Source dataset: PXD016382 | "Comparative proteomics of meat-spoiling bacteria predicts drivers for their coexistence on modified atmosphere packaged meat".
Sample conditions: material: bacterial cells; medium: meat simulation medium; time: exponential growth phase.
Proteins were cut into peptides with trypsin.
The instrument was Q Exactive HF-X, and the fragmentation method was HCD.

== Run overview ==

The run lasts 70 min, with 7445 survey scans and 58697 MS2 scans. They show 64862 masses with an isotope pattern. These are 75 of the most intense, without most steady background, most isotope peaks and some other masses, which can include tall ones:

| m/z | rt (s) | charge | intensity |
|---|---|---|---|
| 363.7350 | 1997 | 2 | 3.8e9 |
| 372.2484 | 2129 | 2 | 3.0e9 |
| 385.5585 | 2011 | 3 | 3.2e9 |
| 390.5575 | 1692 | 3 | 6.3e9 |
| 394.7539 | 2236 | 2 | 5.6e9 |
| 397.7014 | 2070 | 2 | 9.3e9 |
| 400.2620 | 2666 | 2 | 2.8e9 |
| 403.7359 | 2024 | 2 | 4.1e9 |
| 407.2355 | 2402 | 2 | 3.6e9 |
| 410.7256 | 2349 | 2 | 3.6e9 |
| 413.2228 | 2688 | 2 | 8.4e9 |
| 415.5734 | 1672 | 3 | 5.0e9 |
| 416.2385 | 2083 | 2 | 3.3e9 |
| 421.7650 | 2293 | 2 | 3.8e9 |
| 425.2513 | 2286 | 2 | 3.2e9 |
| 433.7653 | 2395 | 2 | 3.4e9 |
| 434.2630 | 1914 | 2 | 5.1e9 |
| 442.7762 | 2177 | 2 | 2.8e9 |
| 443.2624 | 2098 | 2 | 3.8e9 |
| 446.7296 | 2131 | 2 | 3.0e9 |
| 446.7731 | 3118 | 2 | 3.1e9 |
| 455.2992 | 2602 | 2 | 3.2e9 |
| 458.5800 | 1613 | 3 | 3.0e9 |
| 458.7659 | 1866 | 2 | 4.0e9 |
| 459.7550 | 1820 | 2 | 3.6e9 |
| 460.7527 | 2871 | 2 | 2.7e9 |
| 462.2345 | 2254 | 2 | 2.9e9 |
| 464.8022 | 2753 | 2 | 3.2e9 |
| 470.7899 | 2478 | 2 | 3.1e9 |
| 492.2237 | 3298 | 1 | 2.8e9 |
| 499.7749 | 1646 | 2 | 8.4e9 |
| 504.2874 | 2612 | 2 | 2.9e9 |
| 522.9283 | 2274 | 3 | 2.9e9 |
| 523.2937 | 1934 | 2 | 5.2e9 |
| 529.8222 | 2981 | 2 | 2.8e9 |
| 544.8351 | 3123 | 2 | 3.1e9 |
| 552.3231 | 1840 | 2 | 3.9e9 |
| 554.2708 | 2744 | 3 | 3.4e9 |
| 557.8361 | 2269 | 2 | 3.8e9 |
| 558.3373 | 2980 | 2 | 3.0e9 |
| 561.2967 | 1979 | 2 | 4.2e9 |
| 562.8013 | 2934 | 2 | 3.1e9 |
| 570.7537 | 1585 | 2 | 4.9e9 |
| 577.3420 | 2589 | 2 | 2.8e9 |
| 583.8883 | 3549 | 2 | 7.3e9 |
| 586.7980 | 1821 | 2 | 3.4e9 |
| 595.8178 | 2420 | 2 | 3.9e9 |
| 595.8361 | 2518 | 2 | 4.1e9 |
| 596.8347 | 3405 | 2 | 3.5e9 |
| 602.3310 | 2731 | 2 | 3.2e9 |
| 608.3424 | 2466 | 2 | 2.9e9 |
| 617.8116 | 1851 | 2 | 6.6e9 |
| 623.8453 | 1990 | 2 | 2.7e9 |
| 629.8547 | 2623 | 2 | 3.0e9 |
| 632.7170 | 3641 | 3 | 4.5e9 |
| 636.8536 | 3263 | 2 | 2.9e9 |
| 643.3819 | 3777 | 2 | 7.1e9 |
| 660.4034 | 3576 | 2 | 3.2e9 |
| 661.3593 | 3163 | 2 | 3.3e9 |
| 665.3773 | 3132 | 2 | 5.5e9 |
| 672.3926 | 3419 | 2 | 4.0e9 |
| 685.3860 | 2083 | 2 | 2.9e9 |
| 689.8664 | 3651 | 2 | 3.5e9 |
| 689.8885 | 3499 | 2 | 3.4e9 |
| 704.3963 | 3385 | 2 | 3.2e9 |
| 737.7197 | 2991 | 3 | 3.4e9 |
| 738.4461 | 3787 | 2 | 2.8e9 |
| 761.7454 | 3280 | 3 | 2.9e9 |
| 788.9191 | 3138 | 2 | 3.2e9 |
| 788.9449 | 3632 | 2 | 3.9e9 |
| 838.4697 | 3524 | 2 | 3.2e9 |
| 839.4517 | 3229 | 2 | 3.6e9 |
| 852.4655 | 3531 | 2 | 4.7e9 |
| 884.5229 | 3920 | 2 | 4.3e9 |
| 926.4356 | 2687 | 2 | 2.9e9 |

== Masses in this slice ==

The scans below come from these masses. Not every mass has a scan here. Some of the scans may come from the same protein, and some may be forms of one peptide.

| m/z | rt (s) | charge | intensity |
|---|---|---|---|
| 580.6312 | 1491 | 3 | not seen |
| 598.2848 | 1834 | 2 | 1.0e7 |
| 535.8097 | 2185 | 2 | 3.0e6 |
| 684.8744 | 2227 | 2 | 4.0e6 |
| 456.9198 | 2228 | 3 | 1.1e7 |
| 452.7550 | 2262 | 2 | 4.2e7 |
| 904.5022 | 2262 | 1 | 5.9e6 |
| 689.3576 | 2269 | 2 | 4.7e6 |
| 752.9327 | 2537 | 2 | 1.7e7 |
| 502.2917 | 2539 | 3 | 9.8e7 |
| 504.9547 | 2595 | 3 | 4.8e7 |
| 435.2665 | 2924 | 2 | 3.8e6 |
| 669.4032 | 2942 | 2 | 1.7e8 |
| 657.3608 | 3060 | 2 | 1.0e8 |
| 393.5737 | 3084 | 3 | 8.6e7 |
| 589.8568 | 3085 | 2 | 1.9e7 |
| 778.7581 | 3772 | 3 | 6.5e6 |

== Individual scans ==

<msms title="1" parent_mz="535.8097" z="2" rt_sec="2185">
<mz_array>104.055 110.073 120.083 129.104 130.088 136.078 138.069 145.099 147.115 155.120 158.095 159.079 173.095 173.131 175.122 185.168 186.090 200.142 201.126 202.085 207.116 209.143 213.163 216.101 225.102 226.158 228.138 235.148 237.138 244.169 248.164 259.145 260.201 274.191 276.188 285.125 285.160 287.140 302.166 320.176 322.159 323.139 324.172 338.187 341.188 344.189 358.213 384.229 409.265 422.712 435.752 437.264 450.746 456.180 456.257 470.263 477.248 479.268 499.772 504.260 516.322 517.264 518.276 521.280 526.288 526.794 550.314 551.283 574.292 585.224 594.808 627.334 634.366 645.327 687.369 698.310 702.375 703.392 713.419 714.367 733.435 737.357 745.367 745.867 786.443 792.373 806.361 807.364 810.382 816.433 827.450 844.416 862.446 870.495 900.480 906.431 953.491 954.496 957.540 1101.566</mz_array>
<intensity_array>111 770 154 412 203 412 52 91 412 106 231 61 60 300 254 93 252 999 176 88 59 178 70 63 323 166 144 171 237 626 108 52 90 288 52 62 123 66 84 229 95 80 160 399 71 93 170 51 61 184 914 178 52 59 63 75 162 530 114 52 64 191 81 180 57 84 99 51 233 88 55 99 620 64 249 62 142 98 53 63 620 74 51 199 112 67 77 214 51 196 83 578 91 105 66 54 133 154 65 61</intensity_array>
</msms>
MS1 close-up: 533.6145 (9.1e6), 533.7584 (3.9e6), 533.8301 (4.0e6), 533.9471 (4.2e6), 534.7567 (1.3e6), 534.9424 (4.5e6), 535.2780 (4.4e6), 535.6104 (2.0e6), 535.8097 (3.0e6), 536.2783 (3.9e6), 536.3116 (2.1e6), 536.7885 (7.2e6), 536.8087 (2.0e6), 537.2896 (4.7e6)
What each peak is: {"Imm-H": 110.073, "y1-18": 129.104, "y1-17": 130.088, "Imm-Y": 136.078, "y1": 147.115, "a2": 173.131, "b2": 201.126, "y2-18": 226.158, "y2": 244.169, "b3-18": 320.176, "int(SHV)": 324.172, "b3": 338.187, "y3-17": 341.188, "y3": 358.213, "y7(2+)": 435.752, "y8-18(2+)": 470.263, "y8(2+)": 479.268, "y4": 521.280, "y5": 634.366, "y6": 733.435, "b7": 827.450, "y7": 870.495}
Candidate: ISHVLYNPK - 99%
From: Peptide deformylase (defB, A0A1D2K9P2)

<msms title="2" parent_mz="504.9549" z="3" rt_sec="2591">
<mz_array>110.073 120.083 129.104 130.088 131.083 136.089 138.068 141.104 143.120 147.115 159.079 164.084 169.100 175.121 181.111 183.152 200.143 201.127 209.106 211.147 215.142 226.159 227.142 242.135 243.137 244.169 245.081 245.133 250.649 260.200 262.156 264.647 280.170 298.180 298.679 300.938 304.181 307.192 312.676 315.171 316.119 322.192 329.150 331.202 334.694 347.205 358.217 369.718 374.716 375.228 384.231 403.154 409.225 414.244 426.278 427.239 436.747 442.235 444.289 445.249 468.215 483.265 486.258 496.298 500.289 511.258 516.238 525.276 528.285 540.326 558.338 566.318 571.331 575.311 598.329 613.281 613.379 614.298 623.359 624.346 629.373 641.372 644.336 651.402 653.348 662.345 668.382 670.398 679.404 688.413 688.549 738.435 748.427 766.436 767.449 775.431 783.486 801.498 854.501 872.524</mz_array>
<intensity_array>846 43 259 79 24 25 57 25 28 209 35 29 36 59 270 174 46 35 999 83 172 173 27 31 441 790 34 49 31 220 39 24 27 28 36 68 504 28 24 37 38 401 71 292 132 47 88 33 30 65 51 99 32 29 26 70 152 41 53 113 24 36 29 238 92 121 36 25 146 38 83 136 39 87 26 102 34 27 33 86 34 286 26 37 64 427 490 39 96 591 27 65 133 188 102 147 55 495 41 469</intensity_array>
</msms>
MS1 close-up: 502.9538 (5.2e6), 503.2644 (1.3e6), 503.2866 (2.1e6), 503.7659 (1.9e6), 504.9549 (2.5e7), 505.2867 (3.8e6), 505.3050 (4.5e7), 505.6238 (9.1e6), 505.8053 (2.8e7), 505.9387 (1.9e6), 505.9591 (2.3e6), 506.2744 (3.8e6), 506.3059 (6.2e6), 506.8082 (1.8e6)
What each peak is: {"y1-18": 129.104, "y1-17": 130.088, "y1": 147.115, "b2": 200.143, "y2": 260.200, "b5(2+)": 264.647, "b6-17(2+)": 312.676, "b3": 315.171, "b7(2+)": 369.718, "y3": 375.228, "b4": 414.244, "y8(2+)": 436.747, "a5": 500.289, "b5-17": 511.258, "b5": 528.285, "y5": 575.311, "a6": 613.379, "b6-18": 623.359, "b6-17": 624.346, "b6": 641.372, "y6-18": 644.336, "y6": 662.345, "y7": 775.431}
Candidate: AKDVNLPLSAEDIK - 99%
From: Peptide deformylase (defB, A0A1D2K9P2)
Further peaks fit a co-eluting peptide: HALPFLSPK [z=2] - b2 209.106, y2 244.169, b3 322.192, y3 331.202, y4 444.289, b5 566.318, b6 679.404, y6 688.413, b7 766.436, y7 801.498

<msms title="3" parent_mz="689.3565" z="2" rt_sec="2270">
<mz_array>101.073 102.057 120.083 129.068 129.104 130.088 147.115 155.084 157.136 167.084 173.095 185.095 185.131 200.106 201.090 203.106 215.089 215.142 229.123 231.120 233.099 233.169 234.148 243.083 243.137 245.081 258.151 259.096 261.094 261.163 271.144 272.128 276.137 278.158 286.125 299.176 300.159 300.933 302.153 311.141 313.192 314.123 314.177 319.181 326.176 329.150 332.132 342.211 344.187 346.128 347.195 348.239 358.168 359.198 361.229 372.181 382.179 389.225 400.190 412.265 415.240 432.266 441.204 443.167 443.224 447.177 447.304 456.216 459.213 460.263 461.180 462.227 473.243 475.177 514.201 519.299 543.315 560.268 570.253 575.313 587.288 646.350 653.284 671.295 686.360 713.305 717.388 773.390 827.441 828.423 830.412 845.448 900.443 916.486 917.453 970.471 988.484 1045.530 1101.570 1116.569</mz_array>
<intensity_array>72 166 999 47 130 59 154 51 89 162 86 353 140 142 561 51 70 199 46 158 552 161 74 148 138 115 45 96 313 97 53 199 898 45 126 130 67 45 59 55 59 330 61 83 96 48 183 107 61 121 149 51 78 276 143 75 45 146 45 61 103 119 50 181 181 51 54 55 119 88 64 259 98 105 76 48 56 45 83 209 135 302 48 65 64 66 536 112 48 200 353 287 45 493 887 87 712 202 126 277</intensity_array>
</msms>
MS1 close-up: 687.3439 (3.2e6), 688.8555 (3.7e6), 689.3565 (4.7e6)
What each peak is: {"a2": 101.073, "Imm-F": 120.083, "b2": 129.068, "y1-18": 129.104, "y1-17": 130.088, "y1": 147.115, "b3": 276.137, "y3": 359.198, "a4": 361.229, "b4": 389.225, "a5": 432.266, "y4-17": 456.216, "b5": 460.263, "y4": 473.243, "y5": 587.288, "y6": 686.360, "y7": 773.390, "y8": 830.412, "y9": 917.453, "y10-18": 970.471, "y10": 988.484, "y11": 1101.570}
Candidate: GAFLASGSVNNPDK via the M+1 peak - 99%
From: Probable cell division protein WhiA (whiA, A0A1D2LG25)

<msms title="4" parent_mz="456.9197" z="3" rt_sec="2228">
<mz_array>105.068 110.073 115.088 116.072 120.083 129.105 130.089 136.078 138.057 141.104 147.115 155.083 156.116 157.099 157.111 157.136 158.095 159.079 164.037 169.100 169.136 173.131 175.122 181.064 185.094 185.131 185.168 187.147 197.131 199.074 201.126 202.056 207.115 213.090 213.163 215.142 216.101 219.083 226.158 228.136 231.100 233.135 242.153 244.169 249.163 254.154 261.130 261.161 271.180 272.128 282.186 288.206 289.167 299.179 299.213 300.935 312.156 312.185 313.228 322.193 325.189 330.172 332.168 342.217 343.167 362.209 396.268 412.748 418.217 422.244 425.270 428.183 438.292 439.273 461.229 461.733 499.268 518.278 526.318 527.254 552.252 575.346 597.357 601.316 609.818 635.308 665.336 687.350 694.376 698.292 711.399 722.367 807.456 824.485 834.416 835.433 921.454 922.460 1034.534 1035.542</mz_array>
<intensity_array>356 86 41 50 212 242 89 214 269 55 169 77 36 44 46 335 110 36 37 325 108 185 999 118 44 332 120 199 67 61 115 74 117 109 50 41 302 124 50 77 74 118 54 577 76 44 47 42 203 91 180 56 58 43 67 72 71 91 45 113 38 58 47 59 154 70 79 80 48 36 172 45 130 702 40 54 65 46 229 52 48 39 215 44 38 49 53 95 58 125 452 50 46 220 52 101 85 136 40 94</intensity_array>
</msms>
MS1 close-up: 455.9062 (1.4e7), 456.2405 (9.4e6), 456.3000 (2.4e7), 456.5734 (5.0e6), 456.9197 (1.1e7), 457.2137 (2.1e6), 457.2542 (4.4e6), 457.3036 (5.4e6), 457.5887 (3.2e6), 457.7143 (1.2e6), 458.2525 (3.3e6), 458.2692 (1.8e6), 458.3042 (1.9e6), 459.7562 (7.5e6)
What each peak is: {"Imm-H": 110.073, "y1-18": 157.111, "y1-17": 158.095, "y1": 175.122, "b2-17": 199.074, "b2": 216.101, "y5(2+)": 299.179, "y2": 312.185, "int(ETV)": 330.172, "y7(2+)": 412.748, "y3": 425.270, "b4-18": 428.183, "y4": 526.318, "b5-18": 527.254, "y5": 597.357, "y6-17": 694.376, "y6": 711.399, "y7-17": 807.456, "y7": 824.485}
Candidate: SQETVINATLHR - 99%
From: Regulatory protein YycH domain-containing protein (CNY62_05435, A0A291KFQ8)
Further peaks fit a co-eluting peptide: IAM(ox)LSFSTHGSAK [z=3] - y1 147.115, b2 185.131, b3 332.168, y4 362.209, y5 499.268, y7 687.350, y9 921.454

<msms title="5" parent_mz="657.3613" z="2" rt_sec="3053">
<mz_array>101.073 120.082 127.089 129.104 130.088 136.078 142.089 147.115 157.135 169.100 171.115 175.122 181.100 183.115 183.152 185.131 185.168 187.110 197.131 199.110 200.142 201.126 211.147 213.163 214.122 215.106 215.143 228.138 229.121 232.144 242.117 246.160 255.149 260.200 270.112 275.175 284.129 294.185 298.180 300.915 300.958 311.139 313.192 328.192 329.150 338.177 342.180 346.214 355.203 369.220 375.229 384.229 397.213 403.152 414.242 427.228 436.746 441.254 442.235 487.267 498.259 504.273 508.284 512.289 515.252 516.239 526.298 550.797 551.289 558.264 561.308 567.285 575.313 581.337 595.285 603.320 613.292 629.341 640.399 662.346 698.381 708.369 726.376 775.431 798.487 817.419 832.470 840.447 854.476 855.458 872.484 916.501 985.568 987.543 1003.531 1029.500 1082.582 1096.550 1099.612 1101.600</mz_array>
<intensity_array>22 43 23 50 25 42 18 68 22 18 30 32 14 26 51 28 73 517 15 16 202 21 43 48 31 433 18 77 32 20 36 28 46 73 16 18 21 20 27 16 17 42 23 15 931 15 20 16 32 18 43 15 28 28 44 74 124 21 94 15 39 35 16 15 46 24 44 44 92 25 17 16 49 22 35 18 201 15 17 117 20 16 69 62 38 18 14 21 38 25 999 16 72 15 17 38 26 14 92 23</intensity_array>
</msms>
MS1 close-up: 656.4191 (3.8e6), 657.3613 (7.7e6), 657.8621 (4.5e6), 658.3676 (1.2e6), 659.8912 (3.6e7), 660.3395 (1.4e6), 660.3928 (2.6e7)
Compared with scan 2, the neutral mass is about 199.13 Da lighter. Shared peaks include that scan's y1, y2, y3, y5, y6, y7 and y8(2+). Shifted by that mass: that scan's b4 to 215.106 (b2 here), b5 to 329.150 (b3 here), b6 to 442.235 (b4 here).
What each peak is: {"y1-18": 129.104, "y1-17": 130.088, "y1": 147.115, "int(LS-18)": 183.115, "int(LP-28)": 183.152, "a2": 187.110, "int(NL-28)": 200.142, "int(LS)": 201.126, "int(LP)": 211.147, "int(VN)": 214.122, "b2": 215.106, "int(NL)": 228.138, "int(DI)": 229.121, "y2": 260.200, "int(PLS)": 298.180, "b3-18": 311.139, "b3": 329.150, "int(PLSA)": 369.220, "y3": 375.229, "int(SAED)": 403.152, "a4": 414.242, "y8(2+)": 436.746, "b4": 442.235, "int(PLSAE)": 498.259, "y4": 504.273, "y5": 575.313, "int(PLSAED)": 613.292, "y6": 662.346, "y7": 775.431, "y8-18": 854.476, "y8-17": 855.458, "y8": 872.484, "y9": 985.568, "y10-17": 1082.582, "y10": 1099.612}
Candidate: DVNLPLSAEDIK - 99%
From: Peptide deformylase (defB, A0A1D2K9P2)

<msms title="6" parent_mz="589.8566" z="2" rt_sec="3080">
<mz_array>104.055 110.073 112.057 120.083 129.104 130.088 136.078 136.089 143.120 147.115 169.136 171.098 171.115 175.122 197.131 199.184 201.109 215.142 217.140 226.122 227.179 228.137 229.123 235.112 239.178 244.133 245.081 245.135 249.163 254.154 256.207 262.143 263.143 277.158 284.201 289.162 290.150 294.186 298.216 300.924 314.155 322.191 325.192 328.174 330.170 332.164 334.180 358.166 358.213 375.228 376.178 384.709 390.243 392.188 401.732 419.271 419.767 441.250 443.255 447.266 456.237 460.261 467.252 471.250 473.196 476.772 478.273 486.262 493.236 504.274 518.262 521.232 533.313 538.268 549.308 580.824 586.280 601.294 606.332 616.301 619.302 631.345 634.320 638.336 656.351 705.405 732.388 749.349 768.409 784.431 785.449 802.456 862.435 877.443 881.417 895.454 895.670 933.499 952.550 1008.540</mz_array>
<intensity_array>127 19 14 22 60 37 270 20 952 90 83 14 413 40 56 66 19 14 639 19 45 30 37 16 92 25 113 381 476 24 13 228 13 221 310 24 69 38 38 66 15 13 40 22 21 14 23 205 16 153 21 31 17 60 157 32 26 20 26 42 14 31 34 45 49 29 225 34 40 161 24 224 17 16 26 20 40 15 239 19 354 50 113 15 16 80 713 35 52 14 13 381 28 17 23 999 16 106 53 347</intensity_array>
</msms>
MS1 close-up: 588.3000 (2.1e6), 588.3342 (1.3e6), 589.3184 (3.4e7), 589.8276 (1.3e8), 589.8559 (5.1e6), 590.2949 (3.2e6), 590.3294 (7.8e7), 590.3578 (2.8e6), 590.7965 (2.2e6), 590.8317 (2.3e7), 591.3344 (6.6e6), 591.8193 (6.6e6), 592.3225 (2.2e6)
What each peak is: {"Imm-H": 110.073, "y1": 175.122, "a2": 199.184, "b2": 227.179, "y2": 290.150, "b3": 298.216, "y6(2+)": 384.709, "y7(2+)": 441.250, "y8(2+)": 476.772, "y4": 518.262, "y9(2+)": 533.313, "y5": 631.345, "y6": 768.409}
Candidate: IIALHLLDDR - 90%
From: Peptide deformylase (defB, A0A1D2K9P2)

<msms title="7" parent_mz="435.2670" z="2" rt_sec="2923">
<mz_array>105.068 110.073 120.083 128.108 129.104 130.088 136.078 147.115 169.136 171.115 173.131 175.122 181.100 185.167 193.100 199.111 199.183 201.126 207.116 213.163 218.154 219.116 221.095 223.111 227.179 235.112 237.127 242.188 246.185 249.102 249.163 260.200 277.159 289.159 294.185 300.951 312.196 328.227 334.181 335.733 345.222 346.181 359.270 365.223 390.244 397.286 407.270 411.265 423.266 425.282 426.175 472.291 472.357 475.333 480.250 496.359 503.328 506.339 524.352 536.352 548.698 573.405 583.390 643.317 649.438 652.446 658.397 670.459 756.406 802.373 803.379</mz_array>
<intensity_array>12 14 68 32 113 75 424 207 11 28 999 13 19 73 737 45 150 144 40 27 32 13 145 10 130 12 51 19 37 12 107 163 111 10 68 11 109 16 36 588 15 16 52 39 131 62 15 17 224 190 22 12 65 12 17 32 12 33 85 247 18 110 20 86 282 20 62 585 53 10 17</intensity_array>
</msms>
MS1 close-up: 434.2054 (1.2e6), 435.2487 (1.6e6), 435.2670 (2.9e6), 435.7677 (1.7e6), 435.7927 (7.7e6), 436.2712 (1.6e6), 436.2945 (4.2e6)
What each peak is: {"y1-18": 129.104, "y1-17": 130.088, "Imm-Y": 136.078, "y1": 147.115, "a2": 193.100, "b2": 221.095, "y2-18": 242.188, "y2": 260.200, "b3": 334.181, "int(YII)": 390.244, "y3": 423.266, "int(IIYL)": 503.328, "y4": 536.352, "y5": 649.438}
Candidate: GYIIYLK - 98%
From: Probable cell division protein WhiA (whiA, A0A1D2LG25)

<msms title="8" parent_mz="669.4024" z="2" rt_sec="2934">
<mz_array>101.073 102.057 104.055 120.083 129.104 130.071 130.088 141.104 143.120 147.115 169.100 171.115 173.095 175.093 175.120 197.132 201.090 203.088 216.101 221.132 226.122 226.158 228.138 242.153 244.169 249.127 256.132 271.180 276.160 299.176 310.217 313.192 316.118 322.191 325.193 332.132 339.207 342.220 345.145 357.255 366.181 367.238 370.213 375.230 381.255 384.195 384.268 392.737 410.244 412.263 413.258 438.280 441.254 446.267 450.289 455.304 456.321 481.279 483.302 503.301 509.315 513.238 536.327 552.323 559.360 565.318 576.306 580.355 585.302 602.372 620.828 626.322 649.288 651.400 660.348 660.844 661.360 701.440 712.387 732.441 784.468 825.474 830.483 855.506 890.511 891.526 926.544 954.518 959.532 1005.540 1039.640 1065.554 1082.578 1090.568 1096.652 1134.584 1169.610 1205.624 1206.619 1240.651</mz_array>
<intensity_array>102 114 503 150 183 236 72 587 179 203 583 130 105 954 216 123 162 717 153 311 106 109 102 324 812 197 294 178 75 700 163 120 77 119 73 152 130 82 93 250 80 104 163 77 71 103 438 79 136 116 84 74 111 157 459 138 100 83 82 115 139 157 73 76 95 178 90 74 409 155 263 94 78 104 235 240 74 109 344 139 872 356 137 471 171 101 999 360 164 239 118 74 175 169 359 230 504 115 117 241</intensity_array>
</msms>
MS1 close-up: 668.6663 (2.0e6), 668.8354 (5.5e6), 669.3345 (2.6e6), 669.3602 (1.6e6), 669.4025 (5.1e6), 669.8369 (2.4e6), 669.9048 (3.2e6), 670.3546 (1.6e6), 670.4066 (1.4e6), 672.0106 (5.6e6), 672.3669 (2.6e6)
What each peak is: {"a2": 101.073, "Imm-E": 102.057, "y1-18": 129.104, "y1-17": 130.088, "y1": 147.115, "int(GIG)": 228.138, "b3": 242.153, "a4": 271.180, "y2": 276.160, "b4": 299.176, "int(QIA)": 313.192, "int(PQI)": 339.207, "y3": 375.230, "a5": 384.268, "y7(2+)": 392.737, "int(APQI)": 410.244, "b5": 412.263, "y4": 446.267, "a6": 455.304, "b6": 483.302, "int(PQIAV)": 509.315, "b7-18": 536.327, "y7": 784.468, "y8": 855.506, "y9": 926.544, "y11": 1096.652}
Candidate: AGIGIAAPQIAVEK - 99%
From: Peptide deformylase (defB, A0A1D2K9P2)
Further peaks fit a co-eluting peptide: MAEDGTFEVLPK [z=2] - b2 203.088, y2 244.169, b3 332.132, y3 357.255, y4 456.321, y6 732.441, y8 890.511, y9 1005.540, y10 1134.584, y11 1205.624

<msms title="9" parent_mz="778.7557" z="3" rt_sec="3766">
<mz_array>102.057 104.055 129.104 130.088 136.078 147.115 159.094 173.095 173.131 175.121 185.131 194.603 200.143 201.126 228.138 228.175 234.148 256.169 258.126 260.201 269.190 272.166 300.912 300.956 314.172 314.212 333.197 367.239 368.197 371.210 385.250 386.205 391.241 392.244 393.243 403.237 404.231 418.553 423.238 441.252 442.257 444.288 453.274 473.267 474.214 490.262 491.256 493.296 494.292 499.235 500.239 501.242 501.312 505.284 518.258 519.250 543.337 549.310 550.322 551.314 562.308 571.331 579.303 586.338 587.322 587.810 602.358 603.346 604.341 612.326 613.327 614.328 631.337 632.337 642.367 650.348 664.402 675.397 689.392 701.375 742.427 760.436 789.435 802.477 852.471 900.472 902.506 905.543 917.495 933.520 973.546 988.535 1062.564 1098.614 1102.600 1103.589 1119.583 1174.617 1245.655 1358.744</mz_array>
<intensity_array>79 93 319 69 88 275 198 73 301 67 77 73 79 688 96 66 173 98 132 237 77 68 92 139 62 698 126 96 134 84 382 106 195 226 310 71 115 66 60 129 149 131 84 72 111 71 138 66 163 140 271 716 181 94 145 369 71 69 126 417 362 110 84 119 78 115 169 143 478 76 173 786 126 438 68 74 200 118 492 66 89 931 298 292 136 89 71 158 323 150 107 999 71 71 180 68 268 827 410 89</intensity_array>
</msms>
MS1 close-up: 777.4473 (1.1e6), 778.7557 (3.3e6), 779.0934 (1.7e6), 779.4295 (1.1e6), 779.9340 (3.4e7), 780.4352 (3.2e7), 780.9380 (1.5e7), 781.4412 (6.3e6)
What each peak is: {"Imm-E": 102.057, "Imm-M": 104.055, "y1-18": 129.104, "y1-17": 130.088, "Imm-Y": 136.078, "y1": 147.115, "b2": 228.175, "y2": 234.148, "b7-18(2+)": 386.205, "b3": 391.241, "y4": 444.288, "y5": 501.312, "y6": 602.358, "y7": 689.392, "b13(2+)": 701.375, "y8": 802.477, "b8": 902.506, "y9": 933.520, "b9": 973.546, "y10": 1062.564, "b10": 1102.600, "y11": 1119.583}
Candidate: VKYPDVSLAELGEMLSTGPISK - 99%
From: Probable cell division protein WhiA (whiA, A0A1D2LG25)

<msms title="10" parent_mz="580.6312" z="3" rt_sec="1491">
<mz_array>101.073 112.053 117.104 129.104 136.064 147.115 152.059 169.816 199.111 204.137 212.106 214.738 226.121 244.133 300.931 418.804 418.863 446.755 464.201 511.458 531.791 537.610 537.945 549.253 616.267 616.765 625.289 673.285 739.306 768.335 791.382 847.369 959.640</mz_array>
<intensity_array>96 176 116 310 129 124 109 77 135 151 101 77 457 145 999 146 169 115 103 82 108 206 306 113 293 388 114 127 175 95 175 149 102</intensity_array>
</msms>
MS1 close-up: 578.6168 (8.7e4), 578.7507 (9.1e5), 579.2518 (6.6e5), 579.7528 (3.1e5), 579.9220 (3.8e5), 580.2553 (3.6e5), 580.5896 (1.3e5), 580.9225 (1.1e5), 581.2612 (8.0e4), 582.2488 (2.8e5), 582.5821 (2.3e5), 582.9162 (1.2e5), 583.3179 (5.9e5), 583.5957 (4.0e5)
What each peak is: no ion series assigned
Candidate: no peptide assigned

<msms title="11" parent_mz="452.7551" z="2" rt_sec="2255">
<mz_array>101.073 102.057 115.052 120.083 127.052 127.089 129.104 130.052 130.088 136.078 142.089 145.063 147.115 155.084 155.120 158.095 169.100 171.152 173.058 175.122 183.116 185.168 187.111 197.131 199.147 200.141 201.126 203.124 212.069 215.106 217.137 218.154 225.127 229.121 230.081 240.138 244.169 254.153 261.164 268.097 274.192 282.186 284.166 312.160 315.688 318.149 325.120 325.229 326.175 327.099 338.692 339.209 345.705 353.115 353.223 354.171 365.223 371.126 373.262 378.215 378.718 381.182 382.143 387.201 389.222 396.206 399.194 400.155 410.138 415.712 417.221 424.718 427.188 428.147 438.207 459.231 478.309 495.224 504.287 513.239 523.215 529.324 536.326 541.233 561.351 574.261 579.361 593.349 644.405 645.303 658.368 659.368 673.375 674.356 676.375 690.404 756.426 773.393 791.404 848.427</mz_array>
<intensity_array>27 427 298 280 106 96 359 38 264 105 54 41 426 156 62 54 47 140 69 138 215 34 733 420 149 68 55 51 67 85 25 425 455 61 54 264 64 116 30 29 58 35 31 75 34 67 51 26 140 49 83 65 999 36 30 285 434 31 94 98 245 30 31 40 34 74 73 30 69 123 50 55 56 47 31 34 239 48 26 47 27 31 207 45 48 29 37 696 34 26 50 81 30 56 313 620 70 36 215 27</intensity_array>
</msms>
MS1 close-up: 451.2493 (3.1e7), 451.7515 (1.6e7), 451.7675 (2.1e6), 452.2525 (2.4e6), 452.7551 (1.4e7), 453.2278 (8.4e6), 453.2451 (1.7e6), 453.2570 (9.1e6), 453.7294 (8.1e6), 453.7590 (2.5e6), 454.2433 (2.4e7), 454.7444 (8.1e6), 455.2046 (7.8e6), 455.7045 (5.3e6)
What each peak is: {"Imm-Y": 136.078, "y1-17": 158.095, "y1": 175.122, "a2": 187.111, "b2": 215.106, "int(VPG)": 254.153, "y2": 274.192, "a3": 284.166, "b3": 312.160, "int(PGY)": 318.149, "y6(2+)": 345.705, "y3": 373.262, "int(VPGY)": 417.221, "y4": 536.326, "y5": 593.349, "y6-17": 673.375, "y6": 690.404}
Candidate: DVPGYVVR - 99%
From: Peptide deformylase (defB, A0A1D2K9P2)

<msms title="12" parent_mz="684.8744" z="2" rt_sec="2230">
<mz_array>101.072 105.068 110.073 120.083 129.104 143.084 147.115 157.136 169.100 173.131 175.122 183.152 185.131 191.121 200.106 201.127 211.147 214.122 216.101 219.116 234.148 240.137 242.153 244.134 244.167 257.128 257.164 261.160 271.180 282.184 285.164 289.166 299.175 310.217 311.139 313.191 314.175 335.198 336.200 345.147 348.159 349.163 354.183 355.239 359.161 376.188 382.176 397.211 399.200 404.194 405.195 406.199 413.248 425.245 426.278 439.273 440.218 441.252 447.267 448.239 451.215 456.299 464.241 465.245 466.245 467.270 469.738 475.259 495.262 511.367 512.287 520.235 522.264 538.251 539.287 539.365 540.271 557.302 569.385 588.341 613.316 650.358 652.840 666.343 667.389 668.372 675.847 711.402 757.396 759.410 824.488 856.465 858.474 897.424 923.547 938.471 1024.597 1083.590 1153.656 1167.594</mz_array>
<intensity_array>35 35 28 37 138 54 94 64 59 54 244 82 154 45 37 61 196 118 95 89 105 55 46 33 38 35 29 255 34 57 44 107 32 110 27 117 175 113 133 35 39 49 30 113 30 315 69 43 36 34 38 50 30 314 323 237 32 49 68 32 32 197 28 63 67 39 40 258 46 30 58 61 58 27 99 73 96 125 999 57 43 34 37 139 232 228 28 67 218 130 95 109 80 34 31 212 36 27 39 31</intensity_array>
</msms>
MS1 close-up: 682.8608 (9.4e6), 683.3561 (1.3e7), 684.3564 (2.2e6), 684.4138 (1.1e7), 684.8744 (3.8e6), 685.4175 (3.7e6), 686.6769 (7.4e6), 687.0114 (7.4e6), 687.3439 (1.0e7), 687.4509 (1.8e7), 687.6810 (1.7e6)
The same neutral mass as scan 4, at another charge and at about the same time. The peaks in common include scan 4's b2, y1, y6 and y7.
What each peak is: {"Imm-Q": 101.072, "Imm-H": 110.073, "y1": 175.122, "b2": 216.101, "b3": 345.147, "y6": 711.402, "y7": 824.488, "y8": 923.547, "y9": 1024.597, "y10": 1153.656}
Candidate: SQETVINATLHR - 90%
From: Regulatory protein YycH domain-containing protein (CNY62_05435, A0A291KFQ8)

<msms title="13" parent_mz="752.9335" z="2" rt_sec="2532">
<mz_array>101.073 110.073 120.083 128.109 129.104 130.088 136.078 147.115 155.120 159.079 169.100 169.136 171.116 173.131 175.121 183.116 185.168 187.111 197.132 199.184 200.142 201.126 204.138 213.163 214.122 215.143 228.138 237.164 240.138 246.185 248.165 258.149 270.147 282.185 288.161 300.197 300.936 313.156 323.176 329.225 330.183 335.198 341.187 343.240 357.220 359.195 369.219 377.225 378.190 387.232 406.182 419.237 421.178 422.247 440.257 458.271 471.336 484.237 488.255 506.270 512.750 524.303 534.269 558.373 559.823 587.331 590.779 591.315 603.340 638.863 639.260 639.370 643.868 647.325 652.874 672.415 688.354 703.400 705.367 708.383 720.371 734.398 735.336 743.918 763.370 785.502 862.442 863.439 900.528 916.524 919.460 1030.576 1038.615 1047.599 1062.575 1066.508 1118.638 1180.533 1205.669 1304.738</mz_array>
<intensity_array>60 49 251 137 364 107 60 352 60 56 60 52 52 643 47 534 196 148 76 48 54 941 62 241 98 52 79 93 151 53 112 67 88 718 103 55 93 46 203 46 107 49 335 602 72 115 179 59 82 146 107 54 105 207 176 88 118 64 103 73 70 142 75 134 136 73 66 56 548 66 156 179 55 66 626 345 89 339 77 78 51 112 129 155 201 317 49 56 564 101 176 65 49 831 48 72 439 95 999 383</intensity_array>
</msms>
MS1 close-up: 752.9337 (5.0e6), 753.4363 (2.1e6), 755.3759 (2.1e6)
What each peak is: {"Imm-F": 120.083, "y1-18": 129.104, "y1-17": 130.088, "y1": 147.115, "int(SA)": 159.079, "int(VS-18)": 169.100, "int(PV-28)": 169.136, "a2": 173.131, "b2-18": 183.116, "int(VS)": 187.111, "int(PV)": 197.132, "int(IN-28)": 200.142, "b2": 201.126, "int(IN)": 228.138, "int(VSA-18)": 240.138, "y2": 246.185, "int(VSA)": 258.149, "int(TVS-18)": 270.147, "b3-18": 282.185, "int(TVS)": 288.161, "b3": 300.197, "int(NSK)": 330.183, "y3": 343.240, "int(TVSA)": 359.195, "b4-18": 369.219, "b4": 387.232, "int(SAFD)": 421.178, "b5-18": 440.257, "b5": 458.271, "y4": 471.336, "y9(2+)": 524.303, "y5": 558.373, "y10(2+)": 559.823, "b6-18": 587.331, "y11(2+)": 603.340, "y12-18(2+)": 643.868, "y12(2+)": 652.874, "y6": 672.415, "y13(2+)": 703.400, "b7": 720.371, "y7": 785.502, "y8": 900.528, "y9-17": 1030.576, "y9": 1047.599, "y10": 1118.638, "y11": 1205.669, "y12": 1304.738}
Candidate: VTVSAFDINSKPVK - 99%
From: Peptide deformylase (defB, A0A1D2K9P2)

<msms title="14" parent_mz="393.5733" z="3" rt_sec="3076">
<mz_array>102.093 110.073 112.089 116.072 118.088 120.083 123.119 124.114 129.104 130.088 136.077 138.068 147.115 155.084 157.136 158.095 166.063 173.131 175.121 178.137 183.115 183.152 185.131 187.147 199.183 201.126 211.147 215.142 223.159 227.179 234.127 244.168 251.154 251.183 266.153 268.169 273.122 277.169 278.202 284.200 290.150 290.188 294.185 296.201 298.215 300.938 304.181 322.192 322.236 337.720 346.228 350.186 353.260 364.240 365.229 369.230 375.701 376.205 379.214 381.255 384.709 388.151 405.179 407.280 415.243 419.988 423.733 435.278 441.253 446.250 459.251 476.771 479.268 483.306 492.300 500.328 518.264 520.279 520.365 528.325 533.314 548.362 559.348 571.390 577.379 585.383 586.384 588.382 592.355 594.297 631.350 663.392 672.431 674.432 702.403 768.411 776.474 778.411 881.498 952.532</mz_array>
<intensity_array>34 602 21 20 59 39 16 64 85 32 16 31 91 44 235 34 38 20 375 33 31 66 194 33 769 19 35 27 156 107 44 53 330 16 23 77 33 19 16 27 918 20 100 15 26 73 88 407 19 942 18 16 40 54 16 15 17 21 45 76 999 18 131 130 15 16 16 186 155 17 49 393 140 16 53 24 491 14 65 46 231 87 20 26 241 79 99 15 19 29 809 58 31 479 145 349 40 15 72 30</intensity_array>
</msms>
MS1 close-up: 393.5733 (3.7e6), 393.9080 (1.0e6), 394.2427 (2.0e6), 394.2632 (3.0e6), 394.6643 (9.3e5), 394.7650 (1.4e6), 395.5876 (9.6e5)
The same neutral mass as scan 6, in a different charge state and at about the same time. The peaks in common include scan 6's y2, y4, y5, y6, y6(2+), y7(2+), y8(2+) and y9(2+).
What each peak is: {"Imm-H": 110.073, "Imm-R-17": 112.089, "int(IA-28)": 157.136, "y1-17": 158.095, "y1": 175.121, "int(IA)": 185.131, "a2": 199.183, "int(LH-28)": 223.159, "b2": 227.179, "int(LH)": 251.154, "y2-17": 273.122, "y2": 290.150, "b3": 298.215, "int(ALH)": 322.192, "int(LHL)": 364.240, "y6-18(2+)": 375.701, "y6(2+)": 384.709, "y3-17": 388.151, "y3": 405.179, "int(IALH)": 435.278, "y7(2+)": 441.253, "y8(2+)": 476.771, "int(HLLD)": 479.268, "y4": 518.264, "a5": 520.365, "y9(2+)": 533.314, "b5": 548.362, "y5": 631.350, "y6": 768.411, "y7": 881.498, "y8": 952.532}
Candidate: IIALHLLDDR - 99%
From: Peptide deformylase (defB, A0A1D2K9P2)
Further peaks fit a co-eluting peptide: LPGIIFK [z=2] - y1 147.115, b2 211.147, b3 268.169, y2 294.185, b4 381.255, y5 577.379, y6 674.432

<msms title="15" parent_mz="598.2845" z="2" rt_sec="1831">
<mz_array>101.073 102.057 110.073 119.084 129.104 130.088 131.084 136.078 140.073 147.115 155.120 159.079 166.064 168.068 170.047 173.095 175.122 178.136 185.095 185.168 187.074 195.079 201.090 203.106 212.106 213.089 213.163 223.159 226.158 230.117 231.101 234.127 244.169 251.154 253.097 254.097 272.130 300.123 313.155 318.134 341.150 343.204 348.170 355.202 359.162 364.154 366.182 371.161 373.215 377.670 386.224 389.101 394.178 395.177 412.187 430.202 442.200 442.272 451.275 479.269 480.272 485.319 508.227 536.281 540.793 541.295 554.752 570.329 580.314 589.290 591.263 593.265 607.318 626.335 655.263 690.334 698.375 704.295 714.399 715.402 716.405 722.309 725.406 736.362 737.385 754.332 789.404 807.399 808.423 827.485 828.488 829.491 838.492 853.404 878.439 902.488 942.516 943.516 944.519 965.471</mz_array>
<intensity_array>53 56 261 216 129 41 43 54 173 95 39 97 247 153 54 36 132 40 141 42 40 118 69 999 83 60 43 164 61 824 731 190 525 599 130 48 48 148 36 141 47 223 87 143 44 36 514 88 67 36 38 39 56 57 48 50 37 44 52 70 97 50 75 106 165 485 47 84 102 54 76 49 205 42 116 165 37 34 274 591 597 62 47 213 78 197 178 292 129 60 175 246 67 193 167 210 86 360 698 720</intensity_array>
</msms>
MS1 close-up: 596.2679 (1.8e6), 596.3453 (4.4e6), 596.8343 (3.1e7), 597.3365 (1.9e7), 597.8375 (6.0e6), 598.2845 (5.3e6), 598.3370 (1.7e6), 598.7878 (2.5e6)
What each peak is: {"Imm-E": 102.057, "y1-18": 129.104, "y1-17": 130.088, "Imm-Y": 136.078, "y1": 147.115, "a2": 203.106, "b2-18": 213.089, "y2-18": 226.158, "b2": 231.101, "y2": 244.169, "int(AAE)": 272.130, "b3-18": 300.123, "b3": 318.134, "y3-18": 355.202, "int(ESAA)": 359.162, "int(EAY)": 364.154, "b4-18": 371.161, "y3": 373.215, "b5-18": 442.200, "y4": 536.281, "y5": 607.318, "y6": 736.362, "y7": 807.399, "y8": 878.439, "y9": 965.471}
Candidate: TESAAEAYEPK - 99%
From: Regulatory protein YycH domain-containing protein (CNY62_05435, A0A291KFQ8)
Further peaks fit a co-eluting peptide: TQIVVM(ox)GM(ox)ER [z=2] - y1 175.122, b2 230.117, b3 343.204, b4 442.272, y4 508.227, y5 655.263, y6 754.332, y7 853.404

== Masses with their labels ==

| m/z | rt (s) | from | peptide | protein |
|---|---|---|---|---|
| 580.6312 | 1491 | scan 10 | unassigned | - |
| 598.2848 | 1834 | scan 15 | TESAAEAYEPK | Regulatory protein YycH domain-containing protein (A0A291KFQ8) |
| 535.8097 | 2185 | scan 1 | ISHVLYNPK | defB |
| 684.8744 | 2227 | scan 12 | SQETVINATLHR | Regulatory protein YycH domain-containing protein (A0A291KFQ8) |
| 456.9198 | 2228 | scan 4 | SQETVINATLHR | Regulatory protein YycH domain-containing protein (A0A291KFQ8) |
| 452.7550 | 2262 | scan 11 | DVPGYVVR | defB |
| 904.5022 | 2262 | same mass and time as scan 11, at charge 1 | DVPGYVVR | defB |
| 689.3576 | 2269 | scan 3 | GAFLASGSVNNPDK via the M+1 peak | whiA |
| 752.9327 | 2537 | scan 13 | VTVSAFDINSKPVK | defB |
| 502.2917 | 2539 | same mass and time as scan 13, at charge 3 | VTVSAFDINSKPVK | defB |
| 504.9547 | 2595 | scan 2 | AKDVNLPLSAEDIK | defB |
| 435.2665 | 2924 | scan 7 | GYIIYLK | whiA |
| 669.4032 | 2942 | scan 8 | AGIGIAAPQIAVEK | defB |
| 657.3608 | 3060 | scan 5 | DVNLPLSAEDIK | defB |
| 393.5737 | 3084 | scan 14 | IIALHLLDDR | defB |
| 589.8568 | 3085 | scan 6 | IIALHLLDDR | defB |
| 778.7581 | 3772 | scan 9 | VKYPDVSLAELGEMLSTGPISK | whiA |

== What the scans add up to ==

- Scans 1, 2, 5, 6, 8, 11, 13 and 14: 7 peptides of Peptide deformylase (defB, A0A1D2K9P2). These scans cover residues 19-32, 57-70, 72-81, 85-93, 116-123 and 127-140 of its 183 residues.
- Scans 3, 7 and 9: 3 peptides of Probable cell division protein WhiA (whiA, A0A1D2LG25). These scans cover residues 130-143, 180-186 and 269-290 of its 319 residues.
- Scans 4, 12 and 15: 2 peptides of Regulatory protein YycH domain-containing protein (CNY62_05435, A0A291KFQ8). These scans cover residues 49-59 and 75-86 of its 426 residues.